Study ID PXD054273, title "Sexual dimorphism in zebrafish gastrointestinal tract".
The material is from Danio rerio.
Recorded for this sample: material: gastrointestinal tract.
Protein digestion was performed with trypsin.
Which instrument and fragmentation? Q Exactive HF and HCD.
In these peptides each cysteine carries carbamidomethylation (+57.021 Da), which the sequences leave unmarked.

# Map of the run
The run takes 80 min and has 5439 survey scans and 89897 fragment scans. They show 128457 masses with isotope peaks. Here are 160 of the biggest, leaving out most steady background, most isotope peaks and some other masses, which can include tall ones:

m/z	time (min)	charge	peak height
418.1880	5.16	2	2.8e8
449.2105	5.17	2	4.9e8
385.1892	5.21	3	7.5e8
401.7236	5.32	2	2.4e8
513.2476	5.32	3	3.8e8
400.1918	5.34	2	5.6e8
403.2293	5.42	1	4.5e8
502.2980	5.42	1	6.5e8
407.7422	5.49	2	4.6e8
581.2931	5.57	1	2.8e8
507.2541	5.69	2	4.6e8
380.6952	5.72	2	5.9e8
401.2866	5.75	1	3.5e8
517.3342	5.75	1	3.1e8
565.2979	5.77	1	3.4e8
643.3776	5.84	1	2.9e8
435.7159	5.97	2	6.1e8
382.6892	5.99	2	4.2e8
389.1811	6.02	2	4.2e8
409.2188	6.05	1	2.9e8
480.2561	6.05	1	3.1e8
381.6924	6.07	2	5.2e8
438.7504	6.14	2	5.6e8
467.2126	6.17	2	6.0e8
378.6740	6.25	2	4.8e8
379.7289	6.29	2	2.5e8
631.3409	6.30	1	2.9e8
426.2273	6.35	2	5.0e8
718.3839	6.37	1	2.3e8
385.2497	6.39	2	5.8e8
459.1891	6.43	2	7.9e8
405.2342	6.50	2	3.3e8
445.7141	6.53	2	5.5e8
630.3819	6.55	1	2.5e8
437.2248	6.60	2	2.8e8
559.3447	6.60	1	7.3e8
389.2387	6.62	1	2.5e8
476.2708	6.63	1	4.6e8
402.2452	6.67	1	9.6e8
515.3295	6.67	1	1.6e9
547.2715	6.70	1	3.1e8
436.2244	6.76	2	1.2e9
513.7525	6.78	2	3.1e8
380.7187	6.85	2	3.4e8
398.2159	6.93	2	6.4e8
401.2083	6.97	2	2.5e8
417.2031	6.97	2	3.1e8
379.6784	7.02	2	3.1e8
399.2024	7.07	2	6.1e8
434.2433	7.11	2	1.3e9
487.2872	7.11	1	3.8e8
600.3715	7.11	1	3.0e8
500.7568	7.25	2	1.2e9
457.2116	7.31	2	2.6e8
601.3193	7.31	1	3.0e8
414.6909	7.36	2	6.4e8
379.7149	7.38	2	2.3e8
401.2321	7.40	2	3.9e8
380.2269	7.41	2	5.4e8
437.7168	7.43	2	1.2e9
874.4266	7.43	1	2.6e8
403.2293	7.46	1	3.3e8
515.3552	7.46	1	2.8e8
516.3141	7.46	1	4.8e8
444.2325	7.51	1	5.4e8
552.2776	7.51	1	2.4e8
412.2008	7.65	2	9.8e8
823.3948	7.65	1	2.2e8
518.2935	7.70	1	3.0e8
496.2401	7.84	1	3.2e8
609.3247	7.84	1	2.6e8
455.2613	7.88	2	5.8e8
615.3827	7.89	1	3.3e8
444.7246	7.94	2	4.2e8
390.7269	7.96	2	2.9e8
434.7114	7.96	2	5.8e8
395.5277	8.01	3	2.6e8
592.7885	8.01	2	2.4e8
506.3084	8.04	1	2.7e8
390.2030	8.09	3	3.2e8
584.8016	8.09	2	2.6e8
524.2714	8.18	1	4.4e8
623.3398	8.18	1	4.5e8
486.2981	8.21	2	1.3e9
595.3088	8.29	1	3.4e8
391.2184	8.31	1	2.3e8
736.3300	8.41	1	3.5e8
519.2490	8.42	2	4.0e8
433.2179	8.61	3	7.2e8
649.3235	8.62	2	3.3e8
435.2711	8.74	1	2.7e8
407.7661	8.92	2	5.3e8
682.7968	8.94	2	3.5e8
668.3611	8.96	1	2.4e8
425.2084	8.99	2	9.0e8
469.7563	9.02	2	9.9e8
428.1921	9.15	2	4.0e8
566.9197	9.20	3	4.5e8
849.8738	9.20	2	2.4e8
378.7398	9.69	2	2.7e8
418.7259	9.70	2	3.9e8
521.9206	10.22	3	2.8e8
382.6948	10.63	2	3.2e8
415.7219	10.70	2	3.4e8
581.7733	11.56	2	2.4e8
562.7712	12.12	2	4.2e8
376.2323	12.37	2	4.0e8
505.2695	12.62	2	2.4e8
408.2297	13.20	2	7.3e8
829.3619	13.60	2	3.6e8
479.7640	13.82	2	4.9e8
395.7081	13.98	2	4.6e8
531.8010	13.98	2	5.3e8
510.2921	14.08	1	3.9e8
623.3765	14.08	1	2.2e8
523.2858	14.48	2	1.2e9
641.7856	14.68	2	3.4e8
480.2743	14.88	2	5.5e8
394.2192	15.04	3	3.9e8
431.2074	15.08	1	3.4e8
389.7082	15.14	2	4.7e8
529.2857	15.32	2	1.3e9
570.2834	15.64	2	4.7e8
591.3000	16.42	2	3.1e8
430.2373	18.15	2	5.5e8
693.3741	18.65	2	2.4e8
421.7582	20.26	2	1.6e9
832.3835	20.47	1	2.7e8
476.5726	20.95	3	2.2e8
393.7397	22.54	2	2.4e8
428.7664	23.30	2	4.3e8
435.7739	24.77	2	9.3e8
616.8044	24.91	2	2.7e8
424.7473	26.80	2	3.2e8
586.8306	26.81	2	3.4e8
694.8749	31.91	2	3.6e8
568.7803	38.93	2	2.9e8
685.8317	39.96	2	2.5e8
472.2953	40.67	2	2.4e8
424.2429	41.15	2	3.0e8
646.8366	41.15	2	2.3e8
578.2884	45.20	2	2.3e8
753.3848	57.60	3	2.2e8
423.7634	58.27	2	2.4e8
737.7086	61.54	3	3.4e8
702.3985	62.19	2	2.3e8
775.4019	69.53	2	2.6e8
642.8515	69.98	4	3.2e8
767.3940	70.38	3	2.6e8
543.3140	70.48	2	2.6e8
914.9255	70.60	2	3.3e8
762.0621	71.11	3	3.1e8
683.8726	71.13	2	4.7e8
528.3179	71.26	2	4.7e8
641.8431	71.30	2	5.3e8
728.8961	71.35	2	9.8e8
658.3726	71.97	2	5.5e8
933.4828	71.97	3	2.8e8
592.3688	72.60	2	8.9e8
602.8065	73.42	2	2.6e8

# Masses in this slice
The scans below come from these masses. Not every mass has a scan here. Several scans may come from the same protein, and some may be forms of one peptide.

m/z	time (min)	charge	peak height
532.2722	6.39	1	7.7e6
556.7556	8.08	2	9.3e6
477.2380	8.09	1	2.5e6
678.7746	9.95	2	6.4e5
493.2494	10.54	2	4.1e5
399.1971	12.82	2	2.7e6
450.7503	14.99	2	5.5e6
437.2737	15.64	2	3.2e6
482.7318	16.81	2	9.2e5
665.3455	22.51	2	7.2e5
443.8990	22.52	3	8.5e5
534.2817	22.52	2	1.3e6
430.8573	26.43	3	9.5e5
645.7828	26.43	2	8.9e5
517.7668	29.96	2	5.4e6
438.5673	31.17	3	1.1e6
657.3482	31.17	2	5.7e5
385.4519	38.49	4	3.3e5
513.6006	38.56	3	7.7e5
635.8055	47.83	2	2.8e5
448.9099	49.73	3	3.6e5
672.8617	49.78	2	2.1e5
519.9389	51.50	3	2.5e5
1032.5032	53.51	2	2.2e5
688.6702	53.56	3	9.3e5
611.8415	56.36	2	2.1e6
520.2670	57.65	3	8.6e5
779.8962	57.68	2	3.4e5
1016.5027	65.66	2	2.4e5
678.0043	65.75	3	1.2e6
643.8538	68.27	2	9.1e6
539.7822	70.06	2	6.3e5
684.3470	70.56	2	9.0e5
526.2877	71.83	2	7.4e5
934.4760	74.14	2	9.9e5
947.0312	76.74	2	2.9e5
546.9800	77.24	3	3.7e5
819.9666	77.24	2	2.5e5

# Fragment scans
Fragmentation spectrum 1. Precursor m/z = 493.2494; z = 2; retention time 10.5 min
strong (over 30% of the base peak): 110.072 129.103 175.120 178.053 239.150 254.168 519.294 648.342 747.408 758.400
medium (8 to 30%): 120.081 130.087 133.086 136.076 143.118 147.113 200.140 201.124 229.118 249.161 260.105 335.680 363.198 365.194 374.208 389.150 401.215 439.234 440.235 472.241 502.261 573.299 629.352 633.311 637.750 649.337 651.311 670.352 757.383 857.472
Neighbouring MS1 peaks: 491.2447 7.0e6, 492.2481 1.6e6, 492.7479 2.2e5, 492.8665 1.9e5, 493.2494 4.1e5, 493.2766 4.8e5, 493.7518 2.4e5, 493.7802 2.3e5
Top candidate: LDSPATPER
ID confidence: 0.99
Source protein: Xanthine dehydrogenase/oxidase (xdh, E7F022)
What each peak is: 175.120 [y(1)] | 201.124 [a(2)] | 229.118 [b(2)] | 573.299 [y(5)] | 670.352 [y(6)] | 401.215 [y(3)] | 502.261 [y(4)] | 335.680 [y(6) 2+] | 757.383 [y(7)]

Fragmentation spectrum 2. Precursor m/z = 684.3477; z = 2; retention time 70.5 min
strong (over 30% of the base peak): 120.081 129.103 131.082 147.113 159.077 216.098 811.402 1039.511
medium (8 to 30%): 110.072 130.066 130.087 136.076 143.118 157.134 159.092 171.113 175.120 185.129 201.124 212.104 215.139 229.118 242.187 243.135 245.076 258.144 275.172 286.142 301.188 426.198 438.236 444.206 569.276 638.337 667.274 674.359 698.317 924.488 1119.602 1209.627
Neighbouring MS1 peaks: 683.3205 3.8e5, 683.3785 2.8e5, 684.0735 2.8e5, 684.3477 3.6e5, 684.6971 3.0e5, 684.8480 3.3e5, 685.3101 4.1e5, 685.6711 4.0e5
Top candidate: SAGLDILEMYQK
ID confidence: 0.99
Source protein: Enoyl-CoA delta isomerase 1, mitochondrial (eci1, A0A8M1P1C1)
What each peak is: 129.103 [y(1)-H2O] | 216.098 [b(3)] | 1039.511 [y(8)] | 811.402 [y(6)] | 131.082 [a(2)] | 159.077 [b(2)] | 147.113 [y(1)] | 136.076 [imm Y] | 924.488 [y(7)] | 438.236 [y(3)] | 698.317 [y(5)] | 143.118 [int GL-CO] | 1209.627 [y(10)] | 569.276 [y(4)] | 201.124 [int LD-CO] | 229.118 [int LD] | 286.142 [int GLD] | 258.144 [y(2)-NH3] | 130.087 [y(1)-NH3] | 444.206 [b(5)] | 275.172 [y(2)] | 171.113 [int GL] | 215.139 [int LE-CO] | 243.135 [int LE] | 426.198 [b(5)-H2O]

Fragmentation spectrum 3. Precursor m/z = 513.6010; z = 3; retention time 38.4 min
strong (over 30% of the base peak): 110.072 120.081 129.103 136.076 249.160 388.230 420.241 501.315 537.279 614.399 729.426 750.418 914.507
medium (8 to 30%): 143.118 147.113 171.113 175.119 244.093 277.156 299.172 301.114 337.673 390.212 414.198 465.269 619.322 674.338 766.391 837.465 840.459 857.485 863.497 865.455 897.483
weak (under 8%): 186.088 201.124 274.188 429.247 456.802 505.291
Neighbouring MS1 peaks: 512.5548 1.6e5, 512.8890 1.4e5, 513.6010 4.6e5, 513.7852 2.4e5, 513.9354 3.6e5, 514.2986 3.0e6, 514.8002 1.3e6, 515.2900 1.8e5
Top candidate: IRDYAFVHFSQR
ID confidence: 0.99
Source protein: APOBEC1 complementation factor (a1cf, A0AB32TZ00)
What each peak is: 136.076 [imm Y] | 110.072 [imm H] | 537.279 [y(4)] | 120.081 [imm F] | 674.338 [y(5)] | 766.391 [b(6)] | 175.119 [y(1)] | 865.455 [b(7)] | 337.673 [y(5) 2+] | 619.322 [b(5)] | 837.465 [a(7)] | 390.212 [y(3)]
Probably mixed in: LGQDLINVR/2 at m/z 514.30, with 171.113 [b(2)] | 274.188 [y(2)] | 299.172 [b(3)] | 388.230 [y(3)] | 414.198 [b(4)] | 501.315 [y(4)] | 614.399 [y(5)] | 729.426 [y(6)] | 857.485 [y(7)] | 914.507 [y(8)]

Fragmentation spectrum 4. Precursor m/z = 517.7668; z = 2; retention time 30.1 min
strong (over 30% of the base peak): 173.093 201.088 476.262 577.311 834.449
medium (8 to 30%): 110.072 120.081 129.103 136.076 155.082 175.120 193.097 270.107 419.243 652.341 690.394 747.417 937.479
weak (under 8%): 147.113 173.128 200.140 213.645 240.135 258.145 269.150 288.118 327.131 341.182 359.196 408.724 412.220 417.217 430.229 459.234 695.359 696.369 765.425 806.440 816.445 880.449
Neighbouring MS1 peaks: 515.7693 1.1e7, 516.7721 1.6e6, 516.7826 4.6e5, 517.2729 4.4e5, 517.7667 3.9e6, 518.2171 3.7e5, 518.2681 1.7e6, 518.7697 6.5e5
Top candidate: AESGLTGPFR
ID confidence: 0.99
Source protein: Xanthine dehydrogenase/oxidase (xdh, E7F022)
What each peak is: 834.449 [y(8)] | 577.311 [y(5)] | 173.093 [a(2)] | 201.088 [b(2)] | 476.262 [y(4)] | 747.417 [y(7)] | 155.082 [int GP] | 175.120 [y(1)] | 270.107 [b(3)-H2O] | 690.394 [y(6)] | 419.243 [y(3)] | 120.081 [imm F] | 258.145 [int SGL] | 816.445 [y(8)-H2O] | 288.118 [b(3)] | 459.234 [y(4)-NH3] | 408.724 [y(8)-H2O 2+] | 327.131 [b(4)-H2O] | 359.196 [int SGLT] | 240.135 [int SGL-H2O]

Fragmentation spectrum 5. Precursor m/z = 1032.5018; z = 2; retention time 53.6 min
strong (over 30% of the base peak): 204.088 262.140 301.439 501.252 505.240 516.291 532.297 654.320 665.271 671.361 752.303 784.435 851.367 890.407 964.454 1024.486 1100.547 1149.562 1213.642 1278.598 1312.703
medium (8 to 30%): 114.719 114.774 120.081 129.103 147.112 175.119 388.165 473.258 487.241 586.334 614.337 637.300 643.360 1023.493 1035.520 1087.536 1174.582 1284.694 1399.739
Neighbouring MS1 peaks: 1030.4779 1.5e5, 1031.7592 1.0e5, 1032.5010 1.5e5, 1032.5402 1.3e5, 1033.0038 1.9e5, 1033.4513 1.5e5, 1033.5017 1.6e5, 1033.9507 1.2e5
Top candidate: RFSPNSSNPIIVSCGWDK
ID confidence: 0.90
Source protein: Small ribosomal subunit protein RACK1 (gnb2l1, O42248)
What each peak is: 752.303 [y(6)] | 1312.703 [b(12)] | 1213.642 [b(11)] | 851.367 [y(7)] | 1100.547 [b(10)] | 890.407 [b(8)] | 665.271 [y(5)] | 505.240 [y(4)] | 262.140 [y(2)] | 964.454 [y(8)] | 1023.493 [parent-H2O 2+] | 147.112 [y(1)] | 120.081 [imm F] | 1174.582 [y(10)] | 1399.739 [b(13)] | 129.103 [y(1)-H2O]

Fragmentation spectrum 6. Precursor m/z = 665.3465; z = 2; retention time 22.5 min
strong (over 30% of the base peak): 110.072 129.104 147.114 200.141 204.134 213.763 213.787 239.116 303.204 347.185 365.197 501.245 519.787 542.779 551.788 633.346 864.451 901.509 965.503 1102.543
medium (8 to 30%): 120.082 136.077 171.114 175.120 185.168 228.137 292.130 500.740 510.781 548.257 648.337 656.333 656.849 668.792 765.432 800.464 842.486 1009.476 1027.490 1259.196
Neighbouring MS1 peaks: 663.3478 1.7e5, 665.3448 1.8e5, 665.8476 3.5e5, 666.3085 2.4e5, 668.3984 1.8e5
Top candidate: NLHTSIVM[Oxidation]DVGK
ID confidence: 0.99
Source protein: Xanthine dehydrogenase/oxidase (xdh, E7F022)
What each peak is: 110.072 [imm H] | 551.788 [y(10) 2+] | 204.134 [y(2)] | 129.104 [y(1)-H2O] | 965.503 [y(9)] | 633.346 [parent-CH4SO 2+] | 365.197 [b(3)] | 147.114 [y(1)] | 542.779 [y(10)-H2O 2+] | 901.509 [y(9)-CH4SO] | 200.141 [a(2)] | 864.451 [y(8)] | 347.185 [b(3)-H2O] | 519.787 [y(10)-CH4SO 2+] | 303.204 [y(3)] | 239.116 [int HT] | 1102.543 [y(10)] | 656.333 [parent-H2O 2+] | 1027.490 [b(9)] | 648.337 [b(6)-H2O] | 765.432 [b(7)] | 1009.476 [b(9)-H2O] | 656.849 [parent-NH3 2+] | 228.137 [b(2)]

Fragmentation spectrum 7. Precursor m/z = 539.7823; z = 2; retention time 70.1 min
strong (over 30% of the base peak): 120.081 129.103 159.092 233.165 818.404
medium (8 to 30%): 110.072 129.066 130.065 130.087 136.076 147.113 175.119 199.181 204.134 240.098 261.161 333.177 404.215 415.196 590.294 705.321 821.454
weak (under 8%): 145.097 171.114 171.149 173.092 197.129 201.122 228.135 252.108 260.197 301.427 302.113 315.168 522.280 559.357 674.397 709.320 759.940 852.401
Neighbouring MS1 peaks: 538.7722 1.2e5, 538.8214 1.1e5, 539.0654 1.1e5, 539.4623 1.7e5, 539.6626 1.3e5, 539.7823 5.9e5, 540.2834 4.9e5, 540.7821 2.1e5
Top candidate: FILDWAEGK
ID confidence: 0.99
Source protein: Uncharacterized protein isoform X1 (LOC100536192, A0AC58JCM6)
What each peak is: 120.081 [imm F] | 233.165 [a(2)] | 818.404 [y(7)] | 159.092 [imm W] | 129.103 [y(1)-H2O] | 147.113 [y(1)] | 261.161 [b(2)] | 705.321 [y(6)] | 130.087 [y(1)-NH3] | 590.294 [y(5)] | 204.134 [y(2)] | 404.215 [y(4)] | 415.196 [int LDW] | 333.177 [y(3)] | 315.168 [y(3)-H2O] | 302.113 [int DW]

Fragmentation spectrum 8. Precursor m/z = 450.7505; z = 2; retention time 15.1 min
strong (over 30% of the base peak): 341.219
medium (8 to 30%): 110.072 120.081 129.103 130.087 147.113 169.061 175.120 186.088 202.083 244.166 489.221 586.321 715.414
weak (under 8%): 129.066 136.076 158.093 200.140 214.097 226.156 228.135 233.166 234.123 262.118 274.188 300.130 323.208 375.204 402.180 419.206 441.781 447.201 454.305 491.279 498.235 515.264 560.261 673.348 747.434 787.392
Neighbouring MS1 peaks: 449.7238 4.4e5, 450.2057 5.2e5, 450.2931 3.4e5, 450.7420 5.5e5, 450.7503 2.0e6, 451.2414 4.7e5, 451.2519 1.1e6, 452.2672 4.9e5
Top candidate: GQNFIPPK
ID confidence: 0.99
Source protein: Plasma membrane calcium-transporting ATPase 1 isoform X1 (atp2b1a, A0AC58J5Q6)
What each peak is: 341.219 [y(3)] | 244.166 [y(2)] | 129.103 [y(1)-H2O] | 186.088 [b(2)] | 120.081 [imm F] | 169.061 [b(2)-NH3] | 715.414 [y(6)] | 147.113 [y(1)] | 130.087 [y(1)-NH3] | 262.118 [int NF] | 234.123 [int NF-CO] | 300.130 [b(3)] | 454.305 [y(4)] | 158.093 [a(2)] | 419.206 [a(4)] | 447.201 [b(4)] | 375.204 [int NFI] | 226.156 [y(2)-H2O] | 323.208 [y(3)-H2O]

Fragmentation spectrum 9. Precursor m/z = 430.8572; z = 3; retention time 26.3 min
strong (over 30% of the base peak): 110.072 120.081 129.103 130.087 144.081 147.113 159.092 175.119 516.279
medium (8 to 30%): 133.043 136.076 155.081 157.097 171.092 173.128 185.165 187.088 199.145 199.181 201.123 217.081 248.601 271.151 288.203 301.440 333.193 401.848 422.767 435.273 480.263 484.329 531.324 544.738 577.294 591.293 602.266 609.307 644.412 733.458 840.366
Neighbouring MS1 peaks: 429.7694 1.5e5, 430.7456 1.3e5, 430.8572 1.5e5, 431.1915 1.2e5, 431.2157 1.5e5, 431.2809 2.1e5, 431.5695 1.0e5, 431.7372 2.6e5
Top candidate: SPEHCAEFWK
ID confidence: 0.99
Source protein: Enoyl-CoA delta isomerase 1, mitochondrial (eci1, A0A8M1P1C1)
What each peak is: 129.103 [y(1)-H2O] | 159.092 [imm W] | 147.113 [y(1)] | 130.087 [y(1)-NH3] | 110.072 [imm H] | 120.081 [imm F] | 401.848 [y(9) 3+] | 840.366 [y(6)] | 609.307 [y(4)] | 333.193 [y(2)] | 602.266 [y(9) 2+] | 157.097 [a(2)] | 591.293 [y(4)-H2O] | 480.263 [y(3)] | 133.043 [imm C(cam)] | 544.738 [y(8)-H2O 2+]

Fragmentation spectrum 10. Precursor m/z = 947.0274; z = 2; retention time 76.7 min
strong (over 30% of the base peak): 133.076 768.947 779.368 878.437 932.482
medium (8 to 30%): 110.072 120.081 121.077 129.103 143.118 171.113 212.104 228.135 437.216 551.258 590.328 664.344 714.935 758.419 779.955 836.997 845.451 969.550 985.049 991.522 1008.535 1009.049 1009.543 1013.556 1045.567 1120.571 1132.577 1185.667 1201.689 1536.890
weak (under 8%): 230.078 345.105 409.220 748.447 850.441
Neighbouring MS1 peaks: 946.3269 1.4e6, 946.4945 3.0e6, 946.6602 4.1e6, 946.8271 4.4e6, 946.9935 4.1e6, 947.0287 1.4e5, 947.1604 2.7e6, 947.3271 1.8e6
Top candidate: AVGEPPLFLAASVFYAIK
ID confidence: 0.60
Source protein: Xanthine dehydrogenase/oxidase (xdh, E7F022), if the peptide is right
What each peak is: 768.947 [y(14) 2+] | 120.081 [imm F] | 129.103 [y(1)-H2O] | 228.135 [b(3)] | 171.113 [b(2)] | 143.118 [a(2)] | 969.550 [y(9)] | 1536.890 [y(14)]

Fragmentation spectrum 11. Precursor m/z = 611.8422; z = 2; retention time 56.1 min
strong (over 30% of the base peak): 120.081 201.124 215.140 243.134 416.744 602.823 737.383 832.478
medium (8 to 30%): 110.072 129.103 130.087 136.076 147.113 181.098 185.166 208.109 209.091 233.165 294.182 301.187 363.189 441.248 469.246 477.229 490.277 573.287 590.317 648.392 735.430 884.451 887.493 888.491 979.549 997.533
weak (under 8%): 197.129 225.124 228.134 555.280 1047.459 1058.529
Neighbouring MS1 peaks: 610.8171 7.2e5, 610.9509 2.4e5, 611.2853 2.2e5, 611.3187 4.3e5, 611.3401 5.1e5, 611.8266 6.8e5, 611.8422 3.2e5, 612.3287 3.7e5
Top candidate: EIFPSSSTLLK via the M+1 peak
ID confidence: 0.99
Source protein: Interferon-induced protein with tetratricopeptide repeats (ifit14, A0A068FR04)
What each peak is: 120.081 [imm F] | 832.478 [y(8)] | 215.140 [a(2)] | 602.823 [parent-NH3 2+] | 243.134 [b(2)] | 416.744 [y(8) 2+] | 129.103 [y(1)-H2O] | 147.113 [y(1)] | 735.430 [y(7)] | 979.549 [y(9)] | 130.087 [y(1)-NH3] | 648.392 [y(6)] | 573.287 [int PSSSTL] | 490.277 [y(9) 2+] | 469.246 [b(4)-H2O] | 225.124 [b(2)-H2O]

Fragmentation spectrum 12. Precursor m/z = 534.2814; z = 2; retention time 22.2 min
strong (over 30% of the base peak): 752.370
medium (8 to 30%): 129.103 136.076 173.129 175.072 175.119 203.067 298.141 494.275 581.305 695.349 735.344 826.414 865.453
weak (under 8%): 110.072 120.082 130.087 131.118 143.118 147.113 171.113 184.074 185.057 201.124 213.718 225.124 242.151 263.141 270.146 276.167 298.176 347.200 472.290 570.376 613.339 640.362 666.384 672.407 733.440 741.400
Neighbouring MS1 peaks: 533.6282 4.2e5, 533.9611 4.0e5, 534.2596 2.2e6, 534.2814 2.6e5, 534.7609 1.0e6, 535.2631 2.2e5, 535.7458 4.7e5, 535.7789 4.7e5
Top candidate: LQCFATTVK
ID confidence: 0.70
Source protein: Glycerol-3-phosphate dehydrogenase 1-like protein (gpd1l, Q5XIZ6), if the peptide is right
What each peak is: 129.103 [y(1)-H2O] | 826.414 [y(7)] | 120.082 [imm F] | 147.113 [y(1)] | 242.151 [b(2)] | 666.384 [y(6)] | 130.087 [y(1)-NH3] | 225.124 [b(2)-NH3]
Probably mixed in: DSIGNSFATR/2 at m/z 534.26, with 175.119 [y(1)] | 203.067 [b(2)] | 276.167 [y(2)] | 494.275 [y(4)] | 581.305 [y(5)] | 695.349 [y(6)] | 752.370 [y(7)] | 865.453 [y(8)]

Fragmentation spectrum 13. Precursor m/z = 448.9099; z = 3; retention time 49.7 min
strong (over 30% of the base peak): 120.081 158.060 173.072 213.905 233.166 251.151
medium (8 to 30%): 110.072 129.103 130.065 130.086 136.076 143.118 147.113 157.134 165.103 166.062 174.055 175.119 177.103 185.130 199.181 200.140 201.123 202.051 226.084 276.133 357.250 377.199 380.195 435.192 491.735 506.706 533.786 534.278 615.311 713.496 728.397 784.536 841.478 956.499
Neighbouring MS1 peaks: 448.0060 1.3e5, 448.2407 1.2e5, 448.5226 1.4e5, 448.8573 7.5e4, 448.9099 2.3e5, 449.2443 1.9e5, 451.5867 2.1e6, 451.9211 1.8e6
Top candidate: LFQDLLTHTEK
ID confidence: 0.99
Source protein: a variant or close relative of Uncharacterized protein isoform X1 (LOC100536192, A0AC58JCM6)
What each peak is: 120.081 [imm F] | 233.166 [a(2)] | 129.103 [y(1)-H2O] | 534.278 [y(9)-NH3 2+] | 615.311 [y(5)] | 728.397 [y(6)] | 533.786 [y(9)-H2O 2+] | 110.072 [imm H] | 841.478 [y(7)] | 377.199 [y(3)] | 956.499 [y(8)] | 147.113 [y(1)] | 130.086 [y(1)-NH3]

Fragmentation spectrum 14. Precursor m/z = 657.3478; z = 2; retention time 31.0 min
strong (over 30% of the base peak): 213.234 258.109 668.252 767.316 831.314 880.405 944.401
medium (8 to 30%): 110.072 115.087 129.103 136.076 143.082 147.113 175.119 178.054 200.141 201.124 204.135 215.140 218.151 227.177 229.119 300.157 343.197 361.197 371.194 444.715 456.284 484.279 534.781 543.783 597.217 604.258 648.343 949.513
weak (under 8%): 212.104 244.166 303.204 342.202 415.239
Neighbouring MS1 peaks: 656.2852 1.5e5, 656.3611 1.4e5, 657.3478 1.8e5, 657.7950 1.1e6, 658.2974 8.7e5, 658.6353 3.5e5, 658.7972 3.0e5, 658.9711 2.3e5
Compared with scan 6, this peptide measures about 16.00 Da lighter. Recurring here: scan 6's y(1), y(2) and y(3). Shifted by that mass, divided by the ion's charge: scan 6's y(9) to 949.513, y(10) 2+ to 543.783.
Top candidate: NLHTSIVMDVGK
ID confidence: 0.90
Source protein: Xanthine dehydrogenase/oxidase (xdh, E7F022)
What each peak is: 129.103 [y(1)-H2O] | 110.072 [imm H] | 648.343 [y(6)] | 147.113 [y(1)] | 534.781 [y(10)-H2O 2+] | 949.513 [y(9)] | 204.135 [y(2)] | 200.141 [a(2)] | 543.783 [y(10) 2+] | 303.204 [y(3)]

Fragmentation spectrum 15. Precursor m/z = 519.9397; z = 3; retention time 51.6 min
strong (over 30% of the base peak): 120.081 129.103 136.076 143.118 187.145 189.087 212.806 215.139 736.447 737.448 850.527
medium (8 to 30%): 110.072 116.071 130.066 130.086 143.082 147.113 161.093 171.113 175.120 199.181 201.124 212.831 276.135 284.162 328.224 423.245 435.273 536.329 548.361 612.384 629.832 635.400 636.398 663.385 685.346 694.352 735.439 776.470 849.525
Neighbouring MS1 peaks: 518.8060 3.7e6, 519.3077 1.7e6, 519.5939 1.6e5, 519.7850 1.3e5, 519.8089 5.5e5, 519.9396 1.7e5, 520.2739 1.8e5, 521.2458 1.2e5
Top candidate: AVESSNGHLDLFLR
ID confidence: 0.99
Source protein: Uncharacterized protein isoform X1 (LOC100536192, A0AC58JCM6)
What each peak is: 143.118 [a(2)] | 120.081 [imm F] | 171.113 [b(2)] | 175.120 [y(1)] | 694.352 [y(12) 2+] | 685.346 [y(12)-H2O 2+] | 663.385 [y(5)] | 776.470 [y(6)] | 629.832 [y(11) 2+] | 435.273 [y(3)] | 548.361 [y(4)] | 110.072 [imm H]

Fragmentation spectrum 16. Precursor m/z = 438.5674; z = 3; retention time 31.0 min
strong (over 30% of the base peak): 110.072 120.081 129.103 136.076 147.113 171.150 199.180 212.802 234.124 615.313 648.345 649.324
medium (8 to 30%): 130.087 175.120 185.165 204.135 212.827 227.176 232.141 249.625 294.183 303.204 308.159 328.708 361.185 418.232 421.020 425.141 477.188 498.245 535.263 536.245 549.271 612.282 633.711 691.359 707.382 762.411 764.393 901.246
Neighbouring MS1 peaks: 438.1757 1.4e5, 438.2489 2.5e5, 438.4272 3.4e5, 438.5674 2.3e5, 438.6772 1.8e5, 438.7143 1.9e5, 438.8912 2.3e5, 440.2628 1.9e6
The same neutral mass as scan 14, at another charge and at about the same time. The peaks in common include scan 14's y(1), y(2), y(3) and y(6).
Top candidate: NLHTSIVMDVGK
ID confidence: 0.99
Source protein: Xanthine dehydrogenase/oxidase (xdh, E7F022)
What each peak is: 110.072 [imm H] | 649.324 [b(6)-NH3] | 147.113 [y(1)] | 129.103 [y(1)-H2O] | 648.345 [y(6)] | 549.271 [y(5)] | 418.232 [y(4)] | 303.204 [y(3)] | 204.135 [y(2)] | 130.087 [y(1)-NH3] | 536.245 [b(5)-NH3] | 535.263 [b(5)-H2O]

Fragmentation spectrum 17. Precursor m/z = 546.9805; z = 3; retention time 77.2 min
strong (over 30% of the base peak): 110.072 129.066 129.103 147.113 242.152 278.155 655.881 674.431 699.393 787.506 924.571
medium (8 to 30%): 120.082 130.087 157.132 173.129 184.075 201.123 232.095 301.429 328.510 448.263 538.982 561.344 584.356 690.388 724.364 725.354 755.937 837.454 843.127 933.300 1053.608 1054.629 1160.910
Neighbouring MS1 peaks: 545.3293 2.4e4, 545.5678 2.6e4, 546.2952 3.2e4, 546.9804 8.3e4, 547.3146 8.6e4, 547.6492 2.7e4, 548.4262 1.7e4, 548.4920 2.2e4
Top candidate: GALSGSLEHLILGLMK
ID confidence: 0.99
Source protein: Annexin (anxa2b, A8E5G1)
What each peak is: 699.393 [y(13) 2+] | 655.881 [y(12) 2+] | 147.113 [y(1)] | 278.155 [y(2)] | 924.571 [y(8)] | 129.103 [y(1)-H2O] | 242.152 [b(3)] | 129.066 [b(2)] | 674.431 [y(6)] | 110.072 [imm H] | 787.506 [y(7)] | 561.344 [y(5)] | 130.087 [y(1)-NH3] | 755.937 [y(14) 2+] | 690.388 [y(13)-H2O 2+] | 1053.608 [y(9)] | 448.263 [y(4)] | 173.129 [int LS-CO] | 201.123 [int LS] | 232.095 [int SGS]

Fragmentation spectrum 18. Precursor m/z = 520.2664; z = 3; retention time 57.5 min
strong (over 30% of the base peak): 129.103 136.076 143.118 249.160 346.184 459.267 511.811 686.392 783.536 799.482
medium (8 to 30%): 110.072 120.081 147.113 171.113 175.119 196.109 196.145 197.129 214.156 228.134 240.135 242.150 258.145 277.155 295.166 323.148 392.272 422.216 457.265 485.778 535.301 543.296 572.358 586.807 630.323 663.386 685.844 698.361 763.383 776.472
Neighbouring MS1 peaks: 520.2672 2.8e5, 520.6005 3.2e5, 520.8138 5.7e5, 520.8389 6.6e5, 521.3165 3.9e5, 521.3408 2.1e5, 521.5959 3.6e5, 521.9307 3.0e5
Against scan 15, this peptide measures about 0.98 Da heavier. The peaks in common include that scan's b(2), y(1), y(5) and y(6). Moved by the same mass, divided by the ion's charge: that scan's y(11) 2+ to 630.323.
Top candidate: AVESSN[Deamidated]GHLDLFLR
ID confidence: 0.98
Source protein: Uncharacterized protein isoform X1 (LOC100536192, A0AC58JCM6)
What each peak is: 143.118 [a(2)] | 171.113 [b(2)] | 120.081 [imm F] | 776.472 [y(6)] | 685.844 [y(12)-H2O 2+] | 175.119 [y(1)] | 663.386 [y(5)] | 110.072 [imm H] | 543.296 [y(9) 2+] | 630.323 [y(11) 2+] | 485.778 [y(8) 2+] | 586.807 [y(10) 2+] | 457.265 [y(7) 2+]

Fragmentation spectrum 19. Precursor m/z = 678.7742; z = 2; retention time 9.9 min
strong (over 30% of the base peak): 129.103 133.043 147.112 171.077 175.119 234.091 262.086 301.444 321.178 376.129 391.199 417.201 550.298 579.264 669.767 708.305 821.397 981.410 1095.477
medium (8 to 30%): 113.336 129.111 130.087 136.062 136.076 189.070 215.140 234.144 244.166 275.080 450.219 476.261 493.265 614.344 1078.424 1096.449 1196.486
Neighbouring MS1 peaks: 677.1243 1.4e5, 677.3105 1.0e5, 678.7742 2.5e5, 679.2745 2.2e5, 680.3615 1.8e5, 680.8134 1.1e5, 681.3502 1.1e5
Top candidate: CTNCIEEESSK
ID confidence: 0.99
Source protein: Claudin-3-like (LOC100333863, A0AC58HEJ9)
What each peak is: 129.103 [y(1)-H2O] | 1095.477 [y(9)] | 708.305 [y(6)] | 821.397 [y(7)] | 234.091 [a(2)] | 133.043 [a(1)] | 262.086 [b(2)] | 981.410 [y(8)] | 147.112 [y(1)] | 579.264 [y(5)] | 669.767 [parent-H2O 2+] | 376.129 [b(3)] | 321.178 [y(3)] | 1078.424 [y(9)-NH3] | 234.144 [y(2)] | 275.080 [int NC] | 450.219 [y(4)] | 130.087 [y(1)-NH3]

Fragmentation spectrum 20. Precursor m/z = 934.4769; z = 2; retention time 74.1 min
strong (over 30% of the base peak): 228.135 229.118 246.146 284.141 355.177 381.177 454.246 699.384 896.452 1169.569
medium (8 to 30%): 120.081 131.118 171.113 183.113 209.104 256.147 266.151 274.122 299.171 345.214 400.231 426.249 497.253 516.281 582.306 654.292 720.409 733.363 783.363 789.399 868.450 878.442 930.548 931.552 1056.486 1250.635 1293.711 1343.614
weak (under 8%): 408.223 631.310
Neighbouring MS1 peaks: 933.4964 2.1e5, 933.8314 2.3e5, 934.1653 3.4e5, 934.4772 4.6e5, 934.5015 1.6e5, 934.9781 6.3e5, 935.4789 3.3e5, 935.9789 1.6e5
Top candidate: LCPPADPGTFIPWAVQV
ID confidence: 0.90
Source protein: Xanthine dehydrogenase/oxidase (xdh, E7F022)
What each peak is: 228.135 [y(2)-H2O] | 381.177 [int PPAD] | 355.177 [int PWA] | 699.384 [y(6)] | 229.118 [y(2)-NH3] | 1169.569 [b(11)] | 246.146 [y(2)] | 454.246 [int PWAV] | 516.281 [int PGTFI] | 582.306 [int PWAVQ] | 1056.486 [b(10)] | 274.122 [b(2)] | 120.081 [imm F] | 654.292 [b(6)] | 345.214 [y(3)] | 266.151 [int PPA] | 299.171 [int AVQ]

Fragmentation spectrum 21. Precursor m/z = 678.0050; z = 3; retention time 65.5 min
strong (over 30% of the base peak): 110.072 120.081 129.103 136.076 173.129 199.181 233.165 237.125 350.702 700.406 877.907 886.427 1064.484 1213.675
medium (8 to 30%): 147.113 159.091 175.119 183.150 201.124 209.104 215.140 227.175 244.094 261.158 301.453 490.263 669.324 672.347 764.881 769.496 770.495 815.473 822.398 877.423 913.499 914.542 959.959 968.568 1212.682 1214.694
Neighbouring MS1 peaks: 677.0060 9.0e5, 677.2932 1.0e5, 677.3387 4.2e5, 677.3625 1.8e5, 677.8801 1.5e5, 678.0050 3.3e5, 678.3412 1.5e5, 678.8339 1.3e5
Top candidate: LFQDLLTHTEESSENIR
ID confidence: 0.90
Source protein: Uncharacterized protein isoform X1 (LOC100536192, A0AC58JCM6)
What each peak is: 120.081 [imm F] | 233.165 [a(2)] | 877.907 [y(15)-NH3 2+] | 886.427 [y(15) 2+] | 110.072 [imm H] | 1064.484 [y(9)] | 175.119 [y(1)] | 877.423 [y(15)-H2O 2+] | 822.398 [y(14) 2+] | 261.158 [b(2)] | 959.959 [y(16) 2+] | 764.881 [y(13) 2+]

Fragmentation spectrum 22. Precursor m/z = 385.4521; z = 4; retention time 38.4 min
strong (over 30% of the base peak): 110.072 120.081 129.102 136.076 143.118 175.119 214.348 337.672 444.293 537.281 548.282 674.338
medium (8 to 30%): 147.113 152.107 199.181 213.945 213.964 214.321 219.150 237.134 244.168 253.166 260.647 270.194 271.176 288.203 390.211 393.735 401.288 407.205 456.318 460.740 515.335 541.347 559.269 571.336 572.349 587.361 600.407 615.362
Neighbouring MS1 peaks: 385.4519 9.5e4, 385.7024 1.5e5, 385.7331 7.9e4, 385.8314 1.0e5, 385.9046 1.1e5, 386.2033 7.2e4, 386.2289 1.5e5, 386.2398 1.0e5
The same neutral mass as scan 3, in a different charge state and at about the same time. Shared peaks include that scan's y(1), y(3), y(4), y(5) and y(5) 2+.
Top candidate: IRDYAFVHFSQR
ID confidence: 0.99
Source protein: APOBEC1 complementation factor (a1cf, A0AB32TZ00)
What each peak is: 120.081 [imm F] | 337.672 [y(5) 2+] | 537.281 [y(4)] | 674.338 [y(5)] | 136.076 [imm Y] | 110.072 [imm H] | 175.119 [y(1)] | 548.282 [b(4)] | 390.211 [y(3)] | 460.740 [y(7) 2+] | 270.194 [b(2)] | 253.166 [b(2)-NH3] | 237.134 [int VH]

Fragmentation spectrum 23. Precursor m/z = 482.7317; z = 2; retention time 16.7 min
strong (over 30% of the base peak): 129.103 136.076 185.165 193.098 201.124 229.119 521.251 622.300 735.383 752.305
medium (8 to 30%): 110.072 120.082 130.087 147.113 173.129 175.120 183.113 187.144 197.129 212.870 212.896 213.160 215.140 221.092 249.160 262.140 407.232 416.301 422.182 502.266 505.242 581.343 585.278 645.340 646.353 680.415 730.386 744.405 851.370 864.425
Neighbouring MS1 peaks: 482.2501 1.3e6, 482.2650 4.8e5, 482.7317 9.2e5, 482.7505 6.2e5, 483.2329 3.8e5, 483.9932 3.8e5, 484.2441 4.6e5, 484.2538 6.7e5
Relative to scan 5, this peptide measures about 1099.54 Da lighter. Recurring here: scan 5's y(1), y(2), y(4), y(6) and y(7). Shifted by that mass: scan 5's b(12) to 213.160 (b(2) here).
Top candidate: IVSCGWDK
ID confidence: 0.99
Source protein: Small ribosomal subunit protein RACK1 (gnb2l1, O42248)
What each peak is: 752.305 [y(6)] | 129.103 [y(1)-H2O] | 185.165 [a(2)] | 851.370 [y(7)] | 147.113 [y(1)] | 213.160 [b(2)] | 130.087 [y(1)-NH3] | 262.140 [y(2)] | 505.242 [y(4)]

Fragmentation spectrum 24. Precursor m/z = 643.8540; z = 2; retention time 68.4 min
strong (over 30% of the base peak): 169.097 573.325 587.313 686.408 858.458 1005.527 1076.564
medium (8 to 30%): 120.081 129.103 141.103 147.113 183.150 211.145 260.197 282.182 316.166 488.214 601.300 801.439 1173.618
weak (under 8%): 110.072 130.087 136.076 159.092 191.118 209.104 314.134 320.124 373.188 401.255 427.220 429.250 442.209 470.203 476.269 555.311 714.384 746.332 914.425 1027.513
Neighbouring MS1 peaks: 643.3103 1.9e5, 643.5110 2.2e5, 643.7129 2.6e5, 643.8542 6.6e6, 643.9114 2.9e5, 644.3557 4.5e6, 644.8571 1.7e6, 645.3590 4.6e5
Top candidate: IPAFGDIPSELK
ID confidence: 0.99
Source protein: Xanthine dehydrogenase/oxidase (xdh, E7F022)
What each peak is: 587.313 [y(11) 2+] | 1005.527 [y(9)] | 1076.564 [y(10)] | 573.325 [y(5)] | 858.458 [y(8)] | 169.097 [int PA] | 686.408 [y(6)] | 141.103 [int PA-CO] | 211.145 [b(2)] | 183.150 [a(2)] | 260.197 [y(2)] | 1173.618 [y(11)] | 601.300 [b(6)] | 316.166 [int PAF] | 147.113 [y(1)] | 488.214 [int PAFGD] | 282.182 [b(3)] | 801.439 [y(7)] | 129.103 [y(1)-H2O] | 120.081 [imm F] | 1027.513 [b(10)] | 401.255 [a(4)] | 130.087 [y(1)-NH3] | 714.384 [b(7)] | 427.220 [int IPSE] | 314.134 [int PSE] | 373.188 [int PAFG] | 555.311 [y(5)-H2O] | 429.250 [b(4)] | 476.269 [y(4)] | 320.124 [int FGD]

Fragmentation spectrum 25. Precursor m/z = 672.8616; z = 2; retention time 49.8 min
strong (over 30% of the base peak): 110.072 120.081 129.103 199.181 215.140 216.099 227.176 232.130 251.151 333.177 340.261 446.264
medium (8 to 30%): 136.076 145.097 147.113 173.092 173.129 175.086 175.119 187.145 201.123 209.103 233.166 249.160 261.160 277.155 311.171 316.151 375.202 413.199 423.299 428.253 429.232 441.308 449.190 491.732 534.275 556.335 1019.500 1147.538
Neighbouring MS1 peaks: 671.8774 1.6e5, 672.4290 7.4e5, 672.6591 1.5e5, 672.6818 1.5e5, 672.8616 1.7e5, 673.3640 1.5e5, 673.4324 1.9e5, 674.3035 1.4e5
Top candidate: LFQDLLTHTEK
ID confidence: 0.50
Source protein: a variant or close relative of Uncharacterized protein isoform X1 (LOC100536192, A0AC58JCM6), if the peptide is right
What each peak is: 120.081 [imm F] | 129.103 [y(1)-H2O] | 110.072 [imm H] | 233.166 [a(2)] | 147.113 [y(1)] | 261.160 [b(2)] | 534.275 [y(9)-NH3 2+]

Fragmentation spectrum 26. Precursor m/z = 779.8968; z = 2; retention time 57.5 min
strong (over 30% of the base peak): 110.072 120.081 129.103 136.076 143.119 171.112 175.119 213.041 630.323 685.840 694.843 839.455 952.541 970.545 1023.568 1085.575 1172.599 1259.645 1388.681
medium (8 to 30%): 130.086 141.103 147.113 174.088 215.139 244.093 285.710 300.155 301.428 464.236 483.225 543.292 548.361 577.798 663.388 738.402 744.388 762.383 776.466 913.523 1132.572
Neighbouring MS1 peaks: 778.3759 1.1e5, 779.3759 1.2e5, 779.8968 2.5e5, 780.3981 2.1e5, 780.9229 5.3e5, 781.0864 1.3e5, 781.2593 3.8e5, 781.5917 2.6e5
The same neutral mass as scan 18, in a different charge state and at about the same time. Shared peaks include scan 18's b(2), y(1), y(5), y(6), y(9) 2+ and y(11) 2+.
Top candidate: AVESSN[Deamidated]GHLDLFLR
ID confidence: 0.99
Source protein: Uncharacterized protein isoform X1 (LOC100536192, A0AC58JCM6)
What each peak is: 143.119 [a(2)] | 171.112 [b(2)] | 630.323 [y(11) 2+] | 175.119 [y(1)] | 110.072 [imm H] | 120.081 [imm F] | 952.541 [y(8)-H2O] | 1172.599 [y(10)] | 1388.681 [y(12)] | 685.840 [y(12)-H2O 2+] | 970.545 [y(8)] | 1259.645 [y(11)] | 694.843 [y(12) 2+] | 1085.575 [y(9)] | 548.361 [y(4)] | 663.388 [y(5)] | 913.523 [y(7)] | 776.466 [y(6)] | 543.292 [y(9) 2+] | 744.388 [y(13) 2+] | 577.798 [y(10)-H2O 2+] | 300.155 [b(3)]

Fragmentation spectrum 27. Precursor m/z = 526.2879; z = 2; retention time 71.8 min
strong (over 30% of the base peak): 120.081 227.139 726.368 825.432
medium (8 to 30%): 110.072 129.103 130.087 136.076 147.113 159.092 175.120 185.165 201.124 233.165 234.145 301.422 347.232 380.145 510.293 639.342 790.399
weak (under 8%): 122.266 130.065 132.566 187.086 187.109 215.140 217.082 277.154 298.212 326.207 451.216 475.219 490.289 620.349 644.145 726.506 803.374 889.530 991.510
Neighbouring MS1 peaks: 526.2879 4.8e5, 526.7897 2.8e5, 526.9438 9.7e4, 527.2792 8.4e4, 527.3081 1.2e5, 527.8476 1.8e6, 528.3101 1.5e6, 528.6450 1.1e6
Top candidate: [Acetyl]-ALVSEYLSK
ID confidence: 0.99
Source protein: Annexin (anxa2b, A8E5G1)
What each peak is: 726.368 [y(6)] | 227.139 [b(2)] | 825.432 [y(7)] | 234.145 [y(2)] | 380.145 [int SEY] | 510.293 [y(4)] | 129.103 [y(1)-H2O] | 147.113 [y(1)] | 136.076 [imm Y] | 130.087 [y(1)-NH3] | 639.342 [y(5)] | 347.232 [y(3)] | 201.124 [int LS] | 217.082 [int SE] | 298.212 [a(3)] | 326.207 [b(3)] | 277.154 [int YL] | 187.109 [int VS]

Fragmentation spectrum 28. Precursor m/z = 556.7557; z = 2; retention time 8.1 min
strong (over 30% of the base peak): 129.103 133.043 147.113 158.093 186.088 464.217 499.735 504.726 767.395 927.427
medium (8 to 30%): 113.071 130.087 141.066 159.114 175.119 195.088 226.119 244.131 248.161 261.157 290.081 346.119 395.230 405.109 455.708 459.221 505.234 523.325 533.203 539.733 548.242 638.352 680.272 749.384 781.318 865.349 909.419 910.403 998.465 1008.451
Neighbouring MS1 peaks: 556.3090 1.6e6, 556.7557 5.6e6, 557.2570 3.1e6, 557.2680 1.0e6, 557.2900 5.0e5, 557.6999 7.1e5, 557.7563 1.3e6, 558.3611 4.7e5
Top candidate: NACEDKFTK
ID confidence: 0.99
Source protein: Xanthine dehydrogenase/oxidase (xdh, E7F022)
What each peak is: 158.093 [a(2)] | 927.427 [y(7)] | 129.103 [y(1)-H2O] | 499.735 [y(8) 2+] | 464.217 [y(7) 2+] | 186.088 [b(2)] | 147.113 [y(1)] | 767.395 [y(6)] | 133.043 [imm C(cam)] | 248.161 [y(2)] | 548.242 [parent-NH3 2+] | 638.352 [y(5)] | 130.087 [y(1)-NH3] | 523.325 [y(4)] | 395.230 [y(3)] | 346.119 [b(3)] | 998.465 [y(8)] | 749.384 [y(6)-H2O] | 244.131 [int DK] | 405.109 [int CED] | 455.708 [y(7)-NH3 2+] | 909.419 [y(7)-H2O] | 910.403 [y(7)-NH3] | 865.349 [b(7)] | 290.081 [int CE] | 533.203 [int CEDK]

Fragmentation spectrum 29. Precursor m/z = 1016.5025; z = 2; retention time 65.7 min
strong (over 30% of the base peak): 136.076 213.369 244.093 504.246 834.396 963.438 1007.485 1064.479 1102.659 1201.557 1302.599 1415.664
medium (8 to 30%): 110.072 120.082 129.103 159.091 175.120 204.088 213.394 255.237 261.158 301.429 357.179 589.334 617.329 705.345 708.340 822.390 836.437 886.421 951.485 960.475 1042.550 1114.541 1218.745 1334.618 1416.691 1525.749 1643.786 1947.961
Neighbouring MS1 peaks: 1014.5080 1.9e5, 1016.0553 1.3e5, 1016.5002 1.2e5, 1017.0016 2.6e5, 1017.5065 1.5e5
Same neutral mass as scan 21, at another charge and at about the same time. Shared peaks include scan 21's b(2), y(1), y(9), y(14) 2+ and y(15) 2+.
Top candidate: LFQDLLTHTEESSENIR
ID confidence: 0.99
Source protein: Uncharacterized protein isoform X1 (LOC100536192, A0AC58JCM6)
What each peak is: 1302.599 [y(11)] | 1201.557 [y(10)] | 1064.479 [y(9)] | 1007.485 [parent-H2O 2+] | 244.093 [int QD] | 1415.664 [y(12)] | 504.246 [b(4)] | 963.438 [y(8)] | 834.396 [y(7)] | 261.158 [b(2)] | 589.334 [a(5)] | 120.082 [imm F] | 617.329 [b(5)] | 175.120 [y(1)] | 708.340 [y(12) 2+] | 1643.786 [y(14)] | 822.390 [y(14) 2+] | 886.421 [y(15) 2+] | 110.072 [imm H] | 705.345 [y(6)] | 951.485 [b(8)-NH3] | 357.179 [int QDL]

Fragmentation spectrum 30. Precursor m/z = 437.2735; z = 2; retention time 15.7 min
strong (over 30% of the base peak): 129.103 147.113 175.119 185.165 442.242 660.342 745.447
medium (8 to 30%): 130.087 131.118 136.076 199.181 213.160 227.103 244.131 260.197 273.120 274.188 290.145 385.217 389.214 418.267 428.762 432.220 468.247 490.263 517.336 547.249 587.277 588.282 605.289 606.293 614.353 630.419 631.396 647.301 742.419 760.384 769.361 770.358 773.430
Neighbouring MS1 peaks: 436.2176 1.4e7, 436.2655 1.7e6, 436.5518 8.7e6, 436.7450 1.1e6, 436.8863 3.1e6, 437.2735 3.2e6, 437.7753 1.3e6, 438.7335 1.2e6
Top candidate: KDLVSALK
ID confidence: 0.90
Alternative assignments: KDIEKIK (confidence 0.05)
Source protein: Annexin (anxa2b, A8E5G1)
What each peak is (top candidate): 129.103 [y(1)-H2O] | 745.447 [y(7)] | 147.113 [y(1)] | 130.087 [y(1)-NH3] | 428.762 [parent-NH3 2+] | 630.419 [y(6)] | 418.267 [y(4)] | 260.197 [y(2)] | 517.336 [y(5)] | 227.103 [b(2)-NH3] | 614.353 [b(6)] | 244.131 [b(2)]

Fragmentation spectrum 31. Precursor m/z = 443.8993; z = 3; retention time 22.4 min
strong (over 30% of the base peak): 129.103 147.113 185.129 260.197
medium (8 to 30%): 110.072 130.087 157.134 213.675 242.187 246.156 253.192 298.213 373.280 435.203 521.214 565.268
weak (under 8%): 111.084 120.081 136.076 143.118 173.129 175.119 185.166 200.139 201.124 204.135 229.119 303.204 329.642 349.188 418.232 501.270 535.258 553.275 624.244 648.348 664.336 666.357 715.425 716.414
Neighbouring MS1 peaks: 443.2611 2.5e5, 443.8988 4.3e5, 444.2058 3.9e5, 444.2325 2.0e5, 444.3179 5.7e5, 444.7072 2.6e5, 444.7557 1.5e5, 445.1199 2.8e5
Same neutral mass as scan 6, in a different charge state and at about the same time. Recurring here: scan 6's y(1), y(2) and y(3).
Top candidate: NLHTSIVM[Oxidation]DVGK
ID confidence: 0.99
Source protein: Xanthine dehydrogenase/oxidase (xdh, E7F022)
What each peak is: 147.113 [y(1)] | 129.103 [y(1)-H2O] | 110.072 [imm H] | 130.087 [y(1)-NH3] | 565.268 [y(5)] | 648.348 [b(6)-H2O] | 501.270 [y(5)-CH4SO] | 204.135 [y(2)] | 553.275 [b(5)] | 303.204 [y(3)] | 418.232 [y(4)] | 200.139 [a(2)] | 666.357 [b(6)] | 664.336 [y(6)]

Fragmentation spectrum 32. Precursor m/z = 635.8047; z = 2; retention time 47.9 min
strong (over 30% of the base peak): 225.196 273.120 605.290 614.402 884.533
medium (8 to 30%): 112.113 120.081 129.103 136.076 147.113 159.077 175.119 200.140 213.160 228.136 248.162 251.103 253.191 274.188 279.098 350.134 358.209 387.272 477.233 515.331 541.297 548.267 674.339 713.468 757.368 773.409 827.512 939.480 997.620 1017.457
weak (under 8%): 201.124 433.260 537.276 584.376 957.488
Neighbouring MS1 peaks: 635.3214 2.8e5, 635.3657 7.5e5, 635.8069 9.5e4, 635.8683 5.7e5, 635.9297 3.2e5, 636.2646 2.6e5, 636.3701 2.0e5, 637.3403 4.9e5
Top candidate: DYAFVHFSQR via the M+1 peak
ID confidence: 0.90
Source protein: APOBEC1 complementation factor (a1cf, A0AB32TZ00)
What each peak is: 175.119 [y(1)] | 136.076 [imm Y] | 120.081 [imm F] | 674.339 [y(5)] | 251.103 [a(2)] | 350.134 [b(3)] | 773.409 [y(6)] | 279.098 [b(2)] | 537.276 [y(4)]

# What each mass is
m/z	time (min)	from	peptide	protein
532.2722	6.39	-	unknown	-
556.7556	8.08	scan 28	NACEDKFTK	xdh
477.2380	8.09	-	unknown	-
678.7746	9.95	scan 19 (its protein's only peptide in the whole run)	CTNCIEEESSK	Claudin-3-like (A0AC58HEJ9) (rests on one peptide)
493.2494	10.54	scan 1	LDSPATPER	xdh
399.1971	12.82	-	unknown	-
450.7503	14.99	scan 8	GQNFIPPK	atp2b1a
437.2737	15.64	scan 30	KDLVSALK	anxa2b
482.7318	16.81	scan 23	IVSCGWDK	gnb2l1
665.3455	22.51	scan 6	NLHTSIVM[Oxidation]DVGK	xdh
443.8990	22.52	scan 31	NLHTSIVM[Oxidation]DVGK	xdh
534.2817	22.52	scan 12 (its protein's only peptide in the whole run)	LQCFATTVK (uncertain)	gpd1l, if the peptide is right (rests on one peptide)
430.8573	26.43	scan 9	SPEHCAEFWK	eci1
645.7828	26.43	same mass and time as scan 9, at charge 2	SPEHCAEFWK	eci1
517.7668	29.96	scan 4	AESGLTGPFR	xdh
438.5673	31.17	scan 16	NLHTSIVMDVGK	xdh
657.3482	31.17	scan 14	NLHTSIVMDVGK	xdh
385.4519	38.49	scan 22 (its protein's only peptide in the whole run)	IRDYAFVHFSQR	a1cf (rests on one peptide)
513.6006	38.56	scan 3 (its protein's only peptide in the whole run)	IRDYAFVHFSQR	a1cf (rests on one peptide)
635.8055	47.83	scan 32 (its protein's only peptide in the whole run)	DYAFVHFSQR via the M+1 peak	a1cf (rests on one peptide)
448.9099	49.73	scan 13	LFQDLLTHTEK	a variant or close relative of Uncharacterized protein isoform X1 (A0AC58JCM6)
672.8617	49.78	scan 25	LFQDLLTHTEK (only a guess)	a variant or close relative of Uncharacterized protein isoform X1 (A0AC58JCM6), if the peptide is right
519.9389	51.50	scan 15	AVESSNGHLDLFLR	Uncharacterized protein isoform X1 (A0AC58JCM6)
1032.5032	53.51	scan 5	RFSPNSSNPIIVSCGWDK	gnb2l1
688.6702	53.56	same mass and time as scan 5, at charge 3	RFSPNSSNPIIVSCGWDK	gnb2l1
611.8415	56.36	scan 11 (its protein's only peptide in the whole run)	EIFPSSSTLLK via the M+1 peak	ifit14 (rests on one peptide)
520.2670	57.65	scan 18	AVESSN[Deamidated]GHLDLFLR	Uncharacterized protein isoform X1 (A0AC58JCM6)
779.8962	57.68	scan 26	AVESSN[Deamidated]GHLDLFLR	Uncharacterized protein isoform X1 (A0AC58JCM6)
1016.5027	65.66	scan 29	LFQDLLTHTEESSENIR	Uncharacterized protein isoform X1 (A0AC58JCM6)
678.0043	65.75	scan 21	LFQDLLTHTEESSENIR	Uncharacterized protein isoform X1 (A0AC58JCM6)
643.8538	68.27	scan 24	IPAFGDIPSELK	xdh
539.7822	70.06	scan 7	FILDWAEGK	Uncharacterized protein isoform X1 (A0AC58JCM6)
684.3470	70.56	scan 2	SAGLDILEMYQK	eci1
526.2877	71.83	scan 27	[Acetyl]-ALVSEYLSK	anxa2b
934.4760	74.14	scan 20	LCPPADPGTFIPWAVQV	xdh
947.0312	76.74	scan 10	AVGEPPLFLAASVFYAIK (uncertain)	xdh, if the peptide is right
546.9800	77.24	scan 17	GALSGSLEHLILGLMK	anxa2b
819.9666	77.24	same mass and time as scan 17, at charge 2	GALSGSLEHLILGLMK	anxa2b

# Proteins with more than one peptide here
- Scans 1, 4, 6, 14, 16, 20, 24, 28 and 31: 6 peptides of Xanthine dehydrogenase/oxidase (xdh, E7F022). These scans cover residues 1195-1206, 1251-1262, 1305-1323 and 1326-1351 of its 1351 residues. Scan 10 may belong here too.
- Scans 2 and 9: 2 peptides of Enoyl-CoA delta isomerase 1, mitochondrial (eci1, A0A8M1P1C1). These scans cover residues 104-125 of its 301 residues.
- Scans 3, 22 and 32: 2 peptides of APOBEC1 complementation factor (a1cf, A0AB32TZ00). These scans cover residues 265-276 of its 594 residues.
- Scans 5 and 23: 2 peptides of Small ribosomal subunit protein RACK1 (gnb2l1, O42248). These scans cover residues 155-172 of its 317 residues.
- Scans 7, 13, 15, 18, 21, 26 and 29: 4 peptides of Uncharacterized protein isoform X1 (LOC100536192, A0AC58JCM6) or of its close relatives. Scan 25 may belong here too.
- Scans 17, 27 and 30: 3 peptides of Annexin (anxa2b, A8E5G1). These scans cover residues 2-10 and 80-103 of its 338 residues.